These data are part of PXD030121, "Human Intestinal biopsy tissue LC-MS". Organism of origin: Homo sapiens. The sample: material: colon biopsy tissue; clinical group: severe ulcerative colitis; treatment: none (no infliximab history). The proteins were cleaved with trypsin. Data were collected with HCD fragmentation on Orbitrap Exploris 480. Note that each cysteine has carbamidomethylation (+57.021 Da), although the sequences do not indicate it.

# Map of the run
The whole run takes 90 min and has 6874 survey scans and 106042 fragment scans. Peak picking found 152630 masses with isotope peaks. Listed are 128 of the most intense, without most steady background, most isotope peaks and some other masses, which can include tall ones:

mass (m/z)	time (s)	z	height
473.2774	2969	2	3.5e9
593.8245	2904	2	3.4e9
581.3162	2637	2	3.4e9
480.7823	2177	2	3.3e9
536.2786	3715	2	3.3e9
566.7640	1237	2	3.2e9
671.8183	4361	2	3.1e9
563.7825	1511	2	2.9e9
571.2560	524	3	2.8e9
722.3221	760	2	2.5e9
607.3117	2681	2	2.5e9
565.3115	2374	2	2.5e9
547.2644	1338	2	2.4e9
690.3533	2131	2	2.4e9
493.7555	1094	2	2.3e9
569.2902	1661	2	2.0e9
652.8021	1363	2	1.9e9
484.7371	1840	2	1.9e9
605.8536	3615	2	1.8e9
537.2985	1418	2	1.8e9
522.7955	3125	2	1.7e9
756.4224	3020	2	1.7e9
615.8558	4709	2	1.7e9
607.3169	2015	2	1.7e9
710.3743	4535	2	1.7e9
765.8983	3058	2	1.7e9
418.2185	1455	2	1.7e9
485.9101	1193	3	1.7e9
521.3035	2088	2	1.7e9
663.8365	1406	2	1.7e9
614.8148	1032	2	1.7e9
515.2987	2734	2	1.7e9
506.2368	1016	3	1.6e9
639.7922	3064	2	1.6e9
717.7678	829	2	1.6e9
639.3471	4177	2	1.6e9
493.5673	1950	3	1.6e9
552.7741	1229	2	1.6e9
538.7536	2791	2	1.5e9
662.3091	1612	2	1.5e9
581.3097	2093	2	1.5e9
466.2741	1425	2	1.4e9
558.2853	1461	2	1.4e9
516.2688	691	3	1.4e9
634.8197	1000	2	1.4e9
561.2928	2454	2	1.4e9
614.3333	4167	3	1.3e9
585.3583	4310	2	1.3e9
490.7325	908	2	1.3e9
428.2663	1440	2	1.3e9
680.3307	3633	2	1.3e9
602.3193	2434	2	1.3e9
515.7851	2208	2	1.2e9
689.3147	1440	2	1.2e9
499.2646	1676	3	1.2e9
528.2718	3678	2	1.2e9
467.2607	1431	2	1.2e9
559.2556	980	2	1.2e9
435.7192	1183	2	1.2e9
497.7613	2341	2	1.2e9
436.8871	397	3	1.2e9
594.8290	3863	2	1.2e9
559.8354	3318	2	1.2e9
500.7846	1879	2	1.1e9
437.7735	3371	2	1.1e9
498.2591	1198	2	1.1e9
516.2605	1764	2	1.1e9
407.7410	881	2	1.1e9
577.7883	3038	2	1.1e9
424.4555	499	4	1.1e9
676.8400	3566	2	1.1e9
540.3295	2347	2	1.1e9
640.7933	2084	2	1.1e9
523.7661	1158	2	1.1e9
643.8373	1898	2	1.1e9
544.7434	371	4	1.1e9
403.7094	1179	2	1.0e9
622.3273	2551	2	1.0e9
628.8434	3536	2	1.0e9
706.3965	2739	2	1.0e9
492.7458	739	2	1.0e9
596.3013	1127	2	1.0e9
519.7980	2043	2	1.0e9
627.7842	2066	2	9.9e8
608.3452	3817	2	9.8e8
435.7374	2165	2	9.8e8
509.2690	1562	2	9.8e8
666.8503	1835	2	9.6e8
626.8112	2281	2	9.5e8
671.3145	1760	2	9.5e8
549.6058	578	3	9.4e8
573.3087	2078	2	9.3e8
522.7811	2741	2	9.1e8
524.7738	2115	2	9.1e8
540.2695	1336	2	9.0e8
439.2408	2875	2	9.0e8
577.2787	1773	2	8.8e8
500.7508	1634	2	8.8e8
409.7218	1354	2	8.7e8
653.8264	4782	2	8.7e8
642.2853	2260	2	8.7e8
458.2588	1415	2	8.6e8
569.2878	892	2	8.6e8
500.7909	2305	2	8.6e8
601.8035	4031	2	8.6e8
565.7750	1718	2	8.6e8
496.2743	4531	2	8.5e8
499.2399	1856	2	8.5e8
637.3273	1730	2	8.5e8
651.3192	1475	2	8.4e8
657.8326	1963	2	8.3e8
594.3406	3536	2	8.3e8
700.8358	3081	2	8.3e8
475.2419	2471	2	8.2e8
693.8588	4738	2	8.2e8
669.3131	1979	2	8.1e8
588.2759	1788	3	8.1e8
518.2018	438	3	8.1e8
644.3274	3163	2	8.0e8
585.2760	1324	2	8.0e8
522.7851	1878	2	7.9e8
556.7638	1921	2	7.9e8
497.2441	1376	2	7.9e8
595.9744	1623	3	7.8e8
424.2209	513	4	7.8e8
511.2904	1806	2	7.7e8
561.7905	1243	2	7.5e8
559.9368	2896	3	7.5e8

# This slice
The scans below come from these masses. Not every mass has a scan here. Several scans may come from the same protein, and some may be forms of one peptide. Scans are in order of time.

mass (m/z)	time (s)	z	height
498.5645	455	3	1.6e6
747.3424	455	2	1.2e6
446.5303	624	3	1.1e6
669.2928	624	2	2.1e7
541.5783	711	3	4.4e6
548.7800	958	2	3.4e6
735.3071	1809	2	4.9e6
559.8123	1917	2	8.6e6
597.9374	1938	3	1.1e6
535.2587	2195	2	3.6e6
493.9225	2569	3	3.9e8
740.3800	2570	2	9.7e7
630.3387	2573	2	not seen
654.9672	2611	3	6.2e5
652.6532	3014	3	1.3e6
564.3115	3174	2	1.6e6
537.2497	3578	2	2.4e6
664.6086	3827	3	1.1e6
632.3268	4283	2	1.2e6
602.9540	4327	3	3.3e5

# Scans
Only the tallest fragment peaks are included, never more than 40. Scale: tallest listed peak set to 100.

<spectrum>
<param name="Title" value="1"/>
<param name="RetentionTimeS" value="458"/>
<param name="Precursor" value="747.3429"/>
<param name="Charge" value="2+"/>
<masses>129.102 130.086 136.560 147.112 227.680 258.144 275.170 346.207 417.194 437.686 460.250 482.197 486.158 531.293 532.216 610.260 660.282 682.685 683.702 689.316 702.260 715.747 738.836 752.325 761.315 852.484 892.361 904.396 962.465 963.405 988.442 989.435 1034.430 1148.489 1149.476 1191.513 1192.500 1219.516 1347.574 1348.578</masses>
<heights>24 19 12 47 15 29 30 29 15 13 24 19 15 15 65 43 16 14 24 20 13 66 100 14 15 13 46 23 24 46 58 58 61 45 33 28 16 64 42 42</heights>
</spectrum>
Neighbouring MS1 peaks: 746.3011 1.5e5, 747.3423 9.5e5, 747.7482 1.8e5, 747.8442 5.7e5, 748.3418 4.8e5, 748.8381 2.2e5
Plausible peptides:
1. REMDQTMAANAQK | 0.99
Source protein: UMP-CMP kinase (CMPK1, P30085)
Matched peaks: 129.102 [y1-H2O+]; 130.086 [y1-NH3+]; 147.112 [y1+]; 258.144 [y2-NH3+]; 275.170 [y2+]; 346.207 [y3+]; 417.194 [b3+]; 437.686 [b7-H2O++]; 460.250 [y4+]; 482.197 [b8++]; 531.293 [y5+]; 532.216 [b4+]; 610.260 [b11++]; 660.282 [b5+]; 738.836 [precursor-NH3++]; 761.315 [b6+]; 892.361 [b7+]; 962.465 [y9+]; 963.405 [b8+]; 1034.430 [b9+]; 1148.489 [b10+]; 1191.513 [y11-NH3+]; 1219.516 [b11+]; 1347.574 [b12+]; 1348.578 [b12+ isotope]

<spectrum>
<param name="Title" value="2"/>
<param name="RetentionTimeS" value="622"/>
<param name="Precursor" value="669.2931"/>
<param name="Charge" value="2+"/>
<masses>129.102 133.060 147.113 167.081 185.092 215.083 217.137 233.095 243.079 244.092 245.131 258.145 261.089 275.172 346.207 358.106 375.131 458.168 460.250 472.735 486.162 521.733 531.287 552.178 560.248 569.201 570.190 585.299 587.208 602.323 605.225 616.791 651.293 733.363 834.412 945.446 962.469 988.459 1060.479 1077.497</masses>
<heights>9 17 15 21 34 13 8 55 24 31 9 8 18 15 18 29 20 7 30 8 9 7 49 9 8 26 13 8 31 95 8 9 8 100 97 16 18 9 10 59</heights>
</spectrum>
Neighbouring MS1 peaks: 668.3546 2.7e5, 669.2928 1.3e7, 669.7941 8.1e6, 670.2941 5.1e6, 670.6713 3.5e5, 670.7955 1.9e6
Against scan 1, this peptide measures about 156.10 Da lighter. Recurring here: that scan's y1+, y2+, y3+, y4+, y5+ and y9+. Moved by the same mass: that scan's b3+ to 261.089 (b2+ here), b6+ to 605.225 (b5+ here).
Plausible peptides:
1. EMDQTMAANAQK | 0.99
Source protein: UMP-CMP kinase (CMPK1, P30085)
Matched peaks: 129.102 [y1-H2O+]; 147.113 [y1+]; 233.095 [a2+]; 243.079 [b2-H2O+]; 244.092 [int DQ]; 258.145 [y2-NH3+]; 261.089 [b2+]; 275.172 [y2+]; 346.207 [y3+]; 358.106 [b3-H2O+]; 375.131 [int MDQ]; 460.250 [y4+]; 472.735 [y9-H2O++]; 486.162 [b4-H2O+]; 531.287 [y5+]; 585.299 [y6-NH3+]; 587.208 [b5-H2O+]; 602.323 [y6+]; 605.225 [b5+]; 733.363 [y7+]; 834.412 [y8+]; 945.446 [y9-NH3+]; 962.469 [y9+]; 1060.479 [y10-NH3+]; 1077.497 [y10+]

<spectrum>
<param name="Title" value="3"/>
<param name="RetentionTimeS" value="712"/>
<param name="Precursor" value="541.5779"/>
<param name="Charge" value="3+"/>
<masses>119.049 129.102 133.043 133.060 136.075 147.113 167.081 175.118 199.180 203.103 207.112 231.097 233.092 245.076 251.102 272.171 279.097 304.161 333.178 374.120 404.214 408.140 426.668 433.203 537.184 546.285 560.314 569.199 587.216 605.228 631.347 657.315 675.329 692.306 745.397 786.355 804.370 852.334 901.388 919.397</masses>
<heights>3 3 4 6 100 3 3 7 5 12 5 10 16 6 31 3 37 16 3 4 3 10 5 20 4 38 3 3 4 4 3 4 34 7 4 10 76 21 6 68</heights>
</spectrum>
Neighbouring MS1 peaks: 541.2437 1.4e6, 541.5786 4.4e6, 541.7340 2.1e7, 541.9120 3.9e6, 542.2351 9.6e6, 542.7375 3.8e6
Plausible peptides:
1. EMDQTMAANAQKNK[+43.0058] | 0.25
2. EMDQTMAANAQK[+43.0058]NK | 0.10
3. something else | 0.65
These differ only in where the modification sits.
Source protein: UMP-CMP kinase (CMPK1, P30085), if the peptide is right
Matched peaks under the best match: 233.092 [a2+]; 304.161 [y2+]; 560.314 [y4+]; 587.216 [b5-H2O+]; 605.228 [b5+]; 631.347 [y5+]; 745.397 [y6+]

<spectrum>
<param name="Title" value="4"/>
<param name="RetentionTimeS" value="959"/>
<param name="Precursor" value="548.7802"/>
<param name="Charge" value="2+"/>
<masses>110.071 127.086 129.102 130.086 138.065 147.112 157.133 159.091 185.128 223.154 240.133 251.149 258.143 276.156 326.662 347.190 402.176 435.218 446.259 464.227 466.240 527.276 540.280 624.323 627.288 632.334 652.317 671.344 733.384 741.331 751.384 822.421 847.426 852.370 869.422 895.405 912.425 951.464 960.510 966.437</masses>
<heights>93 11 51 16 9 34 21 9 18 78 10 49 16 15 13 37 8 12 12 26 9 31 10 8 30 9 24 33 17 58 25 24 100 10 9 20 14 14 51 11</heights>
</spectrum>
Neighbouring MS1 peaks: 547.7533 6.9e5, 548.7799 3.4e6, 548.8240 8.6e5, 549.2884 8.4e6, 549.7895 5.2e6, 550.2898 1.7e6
Plausible peptides:
1. LAK[+43.0058]NYGMTR | 0.90
Source protein: Toll-interacting protein (TOLLIP, Q9H0E2)
Matched peaks: 157.133 [a2+]; 185.128 [b2+]; 464.227 [y4+]; 627.288 [y5+]; 741.331 [y6+]; 895.405 [y7-NH3+]; 912.425 [y7+]; 966.437 [y8-NH3+]

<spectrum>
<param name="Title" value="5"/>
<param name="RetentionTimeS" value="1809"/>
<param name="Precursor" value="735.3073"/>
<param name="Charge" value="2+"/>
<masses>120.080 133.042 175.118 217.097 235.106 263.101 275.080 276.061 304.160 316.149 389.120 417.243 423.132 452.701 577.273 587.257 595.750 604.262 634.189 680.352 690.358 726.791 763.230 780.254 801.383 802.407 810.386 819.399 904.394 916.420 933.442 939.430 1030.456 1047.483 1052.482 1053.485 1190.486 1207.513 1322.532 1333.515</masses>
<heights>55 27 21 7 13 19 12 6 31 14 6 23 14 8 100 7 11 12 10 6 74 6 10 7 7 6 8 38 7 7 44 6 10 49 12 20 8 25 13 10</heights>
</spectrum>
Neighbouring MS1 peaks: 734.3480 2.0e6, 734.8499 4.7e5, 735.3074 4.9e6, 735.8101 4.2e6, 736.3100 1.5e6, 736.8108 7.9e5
Plausible peptides:
1. FDCNNEICIER | 0.99
Source protein: UMP-CMP kinase (CMPK1, P30085)
Matched peaks: 120.080 [imm(F)]; 133.042 [imm(C(cam))]; 175.118 [y1+]; 235.106 [a2+]; 263.101 [b2+]; 275.080 [int CN]; 276.061 [int DC]; 304.160 [y2+]; 389.120 [int CNN]; 417.243 [y3+]; 423.132 [b3+]; 577.273 [y4+]; 595.750 [y9-NH3++]; 604.262 [y9++]; 634.189 [b5-NH3+]; 690.358 [y5+]; 726.791 [precursor-NH3++]; 763.230 [b6-NH3+]; 780.254 [b6+]; 801.383 [y6-H2O+]; 819.399 [y6+]; 916.420 [y7-NH3+]; 933.442 [y7+]; 1030.456 [y8-NH3+]; 1047.483 [y8+]; 1190.486 [y9-NH3+]; 1207.513 [y9+]; 1322.532 [y10+]

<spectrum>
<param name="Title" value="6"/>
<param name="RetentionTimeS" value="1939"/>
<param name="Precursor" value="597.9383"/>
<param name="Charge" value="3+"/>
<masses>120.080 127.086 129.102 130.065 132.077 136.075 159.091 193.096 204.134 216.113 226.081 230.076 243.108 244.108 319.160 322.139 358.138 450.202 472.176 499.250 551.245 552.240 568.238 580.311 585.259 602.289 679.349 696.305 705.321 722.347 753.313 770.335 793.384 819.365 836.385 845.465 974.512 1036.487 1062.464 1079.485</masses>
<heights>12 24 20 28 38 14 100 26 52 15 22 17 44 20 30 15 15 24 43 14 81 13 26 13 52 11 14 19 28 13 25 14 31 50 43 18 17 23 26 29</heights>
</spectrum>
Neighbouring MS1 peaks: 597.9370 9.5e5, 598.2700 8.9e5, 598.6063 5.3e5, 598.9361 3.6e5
Plausible peptides:
1. NQDNLQGWNK[+43.0058]TMDGK | 0.90
Source protein: UMP-CMP kinase (CMPK1, P30085)
Matched peaks: 129.102 [y1-H2O+]; 159.091 [imm(W)]; 204.134 [y2+]; 216.113 [int GW-CO]; 226.081 [b2-NH3+]; 230.076 [int DN]; 243.108 [b2+]; 244.108 [int GW]; 319.160 [y3+]; 358.138 [b3+]; 450.202 [y4+]; 472.176 [b4+]; 551.245 [y5+]; 568.238 [b5-NH3+]; 585.259 [b5+]; 696.305 [b6-NH3+]; 705.321 [y6-NH3+]; 722.347 [y6+]; 753.313 [b7-NH3+]; 770.335 [b7+]; 819.365 [y7-NH3+]; 836.385 [y7+]; 1062.464 [y9-NH3+]; 1079.485 [y9+]

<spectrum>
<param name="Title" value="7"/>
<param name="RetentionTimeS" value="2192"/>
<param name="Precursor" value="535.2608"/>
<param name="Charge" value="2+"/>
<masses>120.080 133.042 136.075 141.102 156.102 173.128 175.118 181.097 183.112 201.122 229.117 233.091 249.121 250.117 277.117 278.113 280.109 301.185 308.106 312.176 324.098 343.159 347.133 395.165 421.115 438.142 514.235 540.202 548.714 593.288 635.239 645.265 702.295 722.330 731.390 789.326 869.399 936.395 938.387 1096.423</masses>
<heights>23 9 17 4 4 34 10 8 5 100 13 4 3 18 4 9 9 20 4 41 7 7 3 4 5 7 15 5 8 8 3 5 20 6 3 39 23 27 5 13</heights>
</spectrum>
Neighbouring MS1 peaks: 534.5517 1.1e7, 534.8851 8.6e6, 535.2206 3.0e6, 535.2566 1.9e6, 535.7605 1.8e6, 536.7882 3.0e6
Plausible peptides:
1. SIFEYEPGK | 0.99
Source protein: Sorbin and SH3 domain-containing protein 2 (SORBS2, O94875)
Matched peaks: 120.080 [imm(F)]; 136.075 [imm(Y)]; 173.128 [a2+]; 183.112 [b2-H2O+]; 201.122 [b2+]; 249.121 [int FE-CO]; 277.117 [int FE]; 301.185 [y3+]; 593.288 [y5+]; 722.330 [y6+]; 869.399 [y7+]

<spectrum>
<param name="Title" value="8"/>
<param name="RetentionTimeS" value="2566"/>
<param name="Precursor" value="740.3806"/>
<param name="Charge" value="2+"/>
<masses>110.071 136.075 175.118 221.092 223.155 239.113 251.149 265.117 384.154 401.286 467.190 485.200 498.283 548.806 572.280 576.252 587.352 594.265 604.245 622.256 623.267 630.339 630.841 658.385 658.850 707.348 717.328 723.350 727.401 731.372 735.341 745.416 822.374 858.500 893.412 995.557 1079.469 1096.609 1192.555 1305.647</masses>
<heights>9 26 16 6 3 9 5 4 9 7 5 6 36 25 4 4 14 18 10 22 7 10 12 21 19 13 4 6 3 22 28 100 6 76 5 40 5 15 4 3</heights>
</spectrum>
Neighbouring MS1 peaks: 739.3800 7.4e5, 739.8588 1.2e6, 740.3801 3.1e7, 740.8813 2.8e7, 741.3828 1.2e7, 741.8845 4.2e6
Plausible peptides:
1. YGYTHLSAGELLR | 0.99
Source protein: UMP-CMP kinase (CMPK1, P30085)
Matched peaks: 110.071 [imm(H)]; 136.075 [imm(Y)]; 175.118 [y1+]; 221.092 [b2+]; 223.155 [int HL-CO]; 239.113 [int TH]; 251.149 [int HL]; 265.117 [int YT]; 384.154 [b3+]; 401.286 [y3+]; 467.190 [b4-H2O+]; 485.200 [b4+]; 498.283 [y9++]; 548.806 [y10++]; 587.352 [y5+]; 594.265 [a5+]; 604.245 [b5-H2O+]; 622.256 [b5+]; 630.339 [y11++]; 630.841 [y11++ isotope]; 658.385 [y6+]; 658.850 [y12++]; 707.348 [a6+]; 717.328 [b6-H2O+]; 727.401 [y7-H2O+]; 731.372 [precursor-H2O++]; 735.341 [b6+]; 745.416 [y7+]; 822.374 [b7+]; 858.500 [y8+]; 893.412 [b8+]; 995.557 [y9+]; 1079.469 [b10+]; 1096.609 [y10+]; 1192.555 [b11+]; 1305.647 [b12+]

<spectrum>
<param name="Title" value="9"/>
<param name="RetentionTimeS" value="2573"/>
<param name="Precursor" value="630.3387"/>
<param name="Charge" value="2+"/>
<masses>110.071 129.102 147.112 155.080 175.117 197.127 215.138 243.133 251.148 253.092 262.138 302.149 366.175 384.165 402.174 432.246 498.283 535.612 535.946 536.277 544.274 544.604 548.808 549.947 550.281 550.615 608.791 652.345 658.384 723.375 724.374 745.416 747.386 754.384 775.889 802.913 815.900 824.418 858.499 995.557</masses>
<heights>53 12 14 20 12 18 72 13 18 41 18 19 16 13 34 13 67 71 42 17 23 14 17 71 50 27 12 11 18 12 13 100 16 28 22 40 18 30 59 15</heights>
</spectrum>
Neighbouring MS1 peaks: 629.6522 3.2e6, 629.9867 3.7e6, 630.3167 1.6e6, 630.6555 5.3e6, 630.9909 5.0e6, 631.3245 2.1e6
Relative to scan 8, the neutral mass is about 220.08 Da lighter. Recurring here: that scan's y1+, y6+, y7+, y8+, y9+, y9++ and y10++. Shifted by that mass: scan 8's b5+ to 402.174 (b3+ here).
Plausible peptides:
1. YTHLSAGELLR | 0.99
Source protein: UMP-CMP kinase (CMPK1, P30085)
Matched peaks: 110.071 [imm(H)]; 175.117 [y1+]; 384.165 [b3-H2O+]; 402.174 [b3+]; 498.283 [y9++]; 548.808 [y10++]; 658.384 [y6+]; 745.416 [y7+]; 858.499 [y8+]; 995.557 [y9+]

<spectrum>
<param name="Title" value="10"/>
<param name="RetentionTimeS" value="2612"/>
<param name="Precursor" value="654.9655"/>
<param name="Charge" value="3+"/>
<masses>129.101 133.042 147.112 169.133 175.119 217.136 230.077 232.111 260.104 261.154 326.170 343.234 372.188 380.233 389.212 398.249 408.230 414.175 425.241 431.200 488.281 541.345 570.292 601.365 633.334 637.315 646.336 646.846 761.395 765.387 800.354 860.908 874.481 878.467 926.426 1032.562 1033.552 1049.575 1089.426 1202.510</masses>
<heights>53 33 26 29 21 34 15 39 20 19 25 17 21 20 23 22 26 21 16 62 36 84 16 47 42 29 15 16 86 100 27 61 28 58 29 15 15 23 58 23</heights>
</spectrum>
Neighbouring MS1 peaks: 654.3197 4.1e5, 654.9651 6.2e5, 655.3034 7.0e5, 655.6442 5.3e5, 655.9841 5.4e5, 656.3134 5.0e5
Plausible peptides:
1. KPEGSWDCELCLVQNK | 0.90
Source protein: Nuclear pore complex protein Nup153 (NUP153, P49790)
Matched peaks: 129.101 [y1-H2O+]; 133.042 [imm(C(cam))]; 147.112 [y1+]; 261.154 [y2+]; 372.188 [y3-NH3+]; 389.212 [y3+]; 488.281 [y4+]; 601.365 [y5+]; 761.395 [y6+]; 800.354 [b7+]; 874.481 [y7+]; 1089.426 [b9+]; 1202.510 [b10+]

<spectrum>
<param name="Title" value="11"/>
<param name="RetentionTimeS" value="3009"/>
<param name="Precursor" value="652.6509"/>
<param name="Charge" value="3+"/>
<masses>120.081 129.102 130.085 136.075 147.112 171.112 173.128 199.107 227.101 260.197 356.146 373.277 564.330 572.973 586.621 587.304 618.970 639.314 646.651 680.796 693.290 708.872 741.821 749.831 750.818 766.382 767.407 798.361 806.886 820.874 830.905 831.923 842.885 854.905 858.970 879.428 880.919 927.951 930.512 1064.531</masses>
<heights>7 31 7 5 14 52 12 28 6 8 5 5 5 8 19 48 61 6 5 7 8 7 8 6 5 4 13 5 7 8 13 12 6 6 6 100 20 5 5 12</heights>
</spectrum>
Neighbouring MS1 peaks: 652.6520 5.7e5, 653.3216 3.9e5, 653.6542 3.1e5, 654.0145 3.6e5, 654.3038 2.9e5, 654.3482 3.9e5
Plausible peptides:
1. TPPEDCEGPFRPAEILK | 0.99
Source protein: Nuclear pore complex protein Nup153 (NUP153, P49790)
Matched peaks: 120.081 [imm(F)]; 129.102 [y1-H2O+]; 130.085 [y1-NH3+]; 147.112 [y1+]; 171.112 [a2+]; 199.107 [b2+]; 227.101 [int PE]; 260.197 [y2+]; 373.277 [y3+]; 564.330 [y10++]; 586.621 [y15+++]; 618.970 [y16+++]; 646.651 [precursor-H2O+++]; 708.872 [y12++]; 766.382 [y13++]; 830.905 [y14++]; 879.428 [y15++]; 927.951 [y16++]

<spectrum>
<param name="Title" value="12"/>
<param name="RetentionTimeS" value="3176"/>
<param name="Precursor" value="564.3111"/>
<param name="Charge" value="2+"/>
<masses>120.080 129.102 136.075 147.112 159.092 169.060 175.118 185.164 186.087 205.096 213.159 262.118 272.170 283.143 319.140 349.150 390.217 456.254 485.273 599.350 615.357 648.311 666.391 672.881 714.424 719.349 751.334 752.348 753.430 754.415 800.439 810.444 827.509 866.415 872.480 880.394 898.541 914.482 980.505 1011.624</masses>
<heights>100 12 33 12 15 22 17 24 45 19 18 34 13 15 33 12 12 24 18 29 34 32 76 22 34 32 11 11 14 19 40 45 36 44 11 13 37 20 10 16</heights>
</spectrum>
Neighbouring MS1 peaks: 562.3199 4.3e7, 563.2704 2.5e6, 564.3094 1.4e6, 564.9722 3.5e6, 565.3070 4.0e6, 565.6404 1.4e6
Plausible peptides:
1. FGLGSPLPSPR | 0.99
Source protein: Nuclear factor of activated T-cells, cytoplasmic 4 (NFATC4, Q14934)
Matched peaks: 120.080 [imm(F)]; 175.118 [y1+]; 205.096 [b2+]; 272.170 [y2+]; 456.254 [y4+]; 666.391 [y6+]; 753.430 [y7+]; 810.444 [y8+]

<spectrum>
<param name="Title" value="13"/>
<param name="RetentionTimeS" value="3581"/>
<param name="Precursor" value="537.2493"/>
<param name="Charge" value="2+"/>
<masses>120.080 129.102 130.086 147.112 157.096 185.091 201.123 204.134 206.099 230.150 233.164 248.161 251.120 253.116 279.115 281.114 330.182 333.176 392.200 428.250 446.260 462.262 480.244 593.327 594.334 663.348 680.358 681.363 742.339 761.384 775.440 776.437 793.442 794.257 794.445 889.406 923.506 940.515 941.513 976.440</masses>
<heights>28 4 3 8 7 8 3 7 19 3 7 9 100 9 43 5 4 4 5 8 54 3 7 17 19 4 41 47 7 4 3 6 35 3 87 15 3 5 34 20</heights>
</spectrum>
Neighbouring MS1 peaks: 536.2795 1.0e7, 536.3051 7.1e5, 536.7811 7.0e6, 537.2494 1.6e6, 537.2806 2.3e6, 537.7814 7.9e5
Plausible peptides:
1. PSFFDFEGK | 0.98
Source protein: Acyl-CoA-binding domain-containing protein 6 (ACBD6, Q9BR61)
Matched peaks: 120.080 [imm(F)]; 129.102 [y1-H2O+]; 130.086 [y1-NH3+]; 147.112 [y1+]; 157.096 [a2+]; 185.091 [b2+]; 204.134 [y2+]; 333.176 [y3+]; 480.244 [y4+]; 742.339 [y6+]; 889.406 [y7+]; 976.440 [y8+]

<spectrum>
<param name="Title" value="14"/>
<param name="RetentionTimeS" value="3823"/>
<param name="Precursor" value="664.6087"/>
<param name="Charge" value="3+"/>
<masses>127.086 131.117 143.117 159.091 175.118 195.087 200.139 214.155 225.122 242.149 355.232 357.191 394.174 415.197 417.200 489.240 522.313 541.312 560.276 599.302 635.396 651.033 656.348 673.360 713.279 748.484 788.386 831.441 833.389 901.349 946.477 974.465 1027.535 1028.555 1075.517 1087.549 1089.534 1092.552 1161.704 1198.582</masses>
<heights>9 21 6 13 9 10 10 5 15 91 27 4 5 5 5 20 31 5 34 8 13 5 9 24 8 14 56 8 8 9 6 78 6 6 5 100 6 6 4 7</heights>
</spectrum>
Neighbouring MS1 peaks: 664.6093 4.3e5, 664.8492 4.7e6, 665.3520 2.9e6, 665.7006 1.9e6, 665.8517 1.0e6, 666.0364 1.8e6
Plausible peptides:
1. GLWMDCVTQSTGMMSCK | 0.90
Source protein: Claudin-7 (CLDN7, O95471)
Matched peaks: 143.117 [a2+]; 159.091 [imm(W)]; 357.191 [b3+]; 394.174 [y3+]; 713.279 [y6+]; 901.349 [y8+]
Probably co-isolated: LQLWDIAGQER [z=2] - 175.118 [y1+]; 242.149 [b2+]; 355.232 [b3+]; 489.240 [y4+]; 541.312 [b4+]; 560.276 [y5+]; 673.360 [y6+]; 788.386 [y7+]; 974.465 [y8+]; 1087.549 [y9+]

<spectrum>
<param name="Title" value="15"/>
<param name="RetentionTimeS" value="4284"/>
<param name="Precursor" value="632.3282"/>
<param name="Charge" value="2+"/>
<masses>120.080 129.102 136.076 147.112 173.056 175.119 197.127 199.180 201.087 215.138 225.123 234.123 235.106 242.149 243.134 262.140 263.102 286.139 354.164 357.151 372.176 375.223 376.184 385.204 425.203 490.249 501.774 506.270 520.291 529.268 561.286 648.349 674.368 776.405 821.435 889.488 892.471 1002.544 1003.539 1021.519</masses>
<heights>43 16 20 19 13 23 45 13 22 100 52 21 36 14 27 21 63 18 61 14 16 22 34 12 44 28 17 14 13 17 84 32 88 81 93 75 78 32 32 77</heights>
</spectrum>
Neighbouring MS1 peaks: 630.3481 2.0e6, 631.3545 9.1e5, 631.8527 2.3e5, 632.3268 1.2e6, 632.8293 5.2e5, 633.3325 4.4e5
Plausible peptides:
1. ELEAFIADLDK | 0.90
Source protein: Regulator of cell cycle RGCC (RGCC, Q9H4X1)
Matched peaks: 120.080 [imm(F)]; 129.102 [y1-H2O+]; 147.112 [y1+]; 201.087 [int EA]; 215.138 [a2+]; 225.123 [b2-H2O+]; 243.134 [b2+]; 262.140 [y2+]; 354.164 [b3-H2O+]; 372.176 [b3+]; 375.223 [y3+]; 425.203 [b4-H2O+]; 490.249 [y4+]; 561.286 [y5+]; 674.368 [y6+]; 821.435 [y7+]; 892.471 [y8+]; 1021.519 [y9+]
Probably co-isolated: DFLLQQTMLR [z=2] - 175.119 [y1+]; 263.102 [b2+]; 376.184 [b3+]; 520.291 [y4+]; 648.349 [y5+]; 776.405 [y6+]; 889.488 [y7+]

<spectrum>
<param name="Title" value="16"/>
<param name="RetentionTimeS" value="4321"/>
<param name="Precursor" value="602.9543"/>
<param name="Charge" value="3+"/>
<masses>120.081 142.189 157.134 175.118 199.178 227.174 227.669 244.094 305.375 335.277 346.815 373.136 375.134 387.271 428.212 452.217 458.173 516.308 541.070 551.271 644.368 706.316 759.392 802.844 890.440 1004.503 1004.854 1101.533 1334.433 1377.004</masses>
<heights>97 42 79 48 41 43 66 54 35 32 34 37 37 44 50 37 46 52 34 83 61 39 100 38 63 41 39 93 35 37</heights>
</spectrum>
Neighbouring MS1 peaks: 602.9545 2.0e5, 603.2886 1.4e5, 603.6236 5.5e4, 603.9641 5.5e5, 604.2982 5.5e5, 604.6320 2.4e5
Plausible peptides:
1. AIQDMFPNMDQEVIR | 0.99
Source protein: Toll-interacting protein (TOLLIP, Q9H0E2)
Matched peaks: 120.081 [imm(F)]; 157.134 [a2+]; 175.118 [y1+]; 244.094 [int QD]; 373.136 [int DQE]; 375.134 [int QDM]; 387.271 [y3+]; 428.212 [b4+]; 516.308 [y4+]; 551.271 [y9++]; 644.368 [y5+]; 706.316 [b6+]; 759.392 [y6+]; 890.440 [y7+]; 1004.503 [y8+]; 1101.533 [y9+]

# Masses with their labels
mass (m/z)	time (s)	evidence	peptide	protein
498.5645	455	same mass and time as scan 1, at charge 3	REMDQTMAANAQK	CMPK1
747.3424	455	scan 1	REMDQTMAANAQK	CMPK1
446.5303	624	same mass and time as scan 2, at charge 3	EMDQTMAANAQK	CMPK1
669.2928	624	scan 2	EMDQTMAANAQK	CMPK1
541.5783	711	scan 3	EMDQTMAANAQKNK[+43.0058] (only a guess)	CMPK1, if the peptide is right
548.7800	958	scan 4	LAK[+43.0058]NYGMTR	TOLLIP
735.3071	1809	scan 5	FDCNNEICIER	CMPK1
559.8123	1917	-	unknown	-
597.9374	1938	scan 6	NQDNLQGWNK[+43.0058]TMDGK	CMPK1
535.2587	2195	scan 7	SIFEYEPGK	SORBS2
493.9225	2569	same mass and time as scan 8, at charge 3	YGYTHLSAGELLR	CMPK1
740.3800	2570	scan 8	YGYTHLSAGELLR	CMPK1
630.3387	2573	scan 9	YTHLSAGELLR	CMPK1
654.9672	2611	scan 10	KPEGSWDCELCLVQNK	NUP153
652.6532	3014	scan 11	TPPEDCEGPFRPAEILK	NUP153
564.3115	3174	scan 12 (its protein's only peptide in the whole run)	FGLGSPLPSPR	NFATC4 (rests on one peptide)
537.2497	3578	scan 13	PSFFDFEGK	ACBD6
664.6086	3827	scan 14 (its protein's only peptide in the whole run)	GLWMDCVTQSTGMMSCK	CLDN7 (rests on one peptide)
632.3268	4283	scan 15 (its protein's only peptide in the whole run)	ELEAFIADLDK	RGCC (rests on one peptide)
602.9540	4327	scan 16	AIQDMFPNMDQEVIR	TOLLIP

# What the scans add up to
- Scans 1, 2, 5, 6, 8 and 9: 6 peptides of UMP-CMP kinase (CMPK1, P30085). These scans cover residues 27-39, 74-86, 97-111 and 120-130 of its 196 residues. Scan 3 may belong here too.
- Scans 4 and 16: 2 peptides of Toll-interacting protein (TOLLIP, Q9H0E2). These scans cover residues 64-72 and 236-250 of its 274 residues.
- Scans 10 and 11: 2 peptides of Nuclear pore complex protein Nup153 (NUP153, P49790). These scans cover residues 588-604 and 850-865 of its 1475 residues.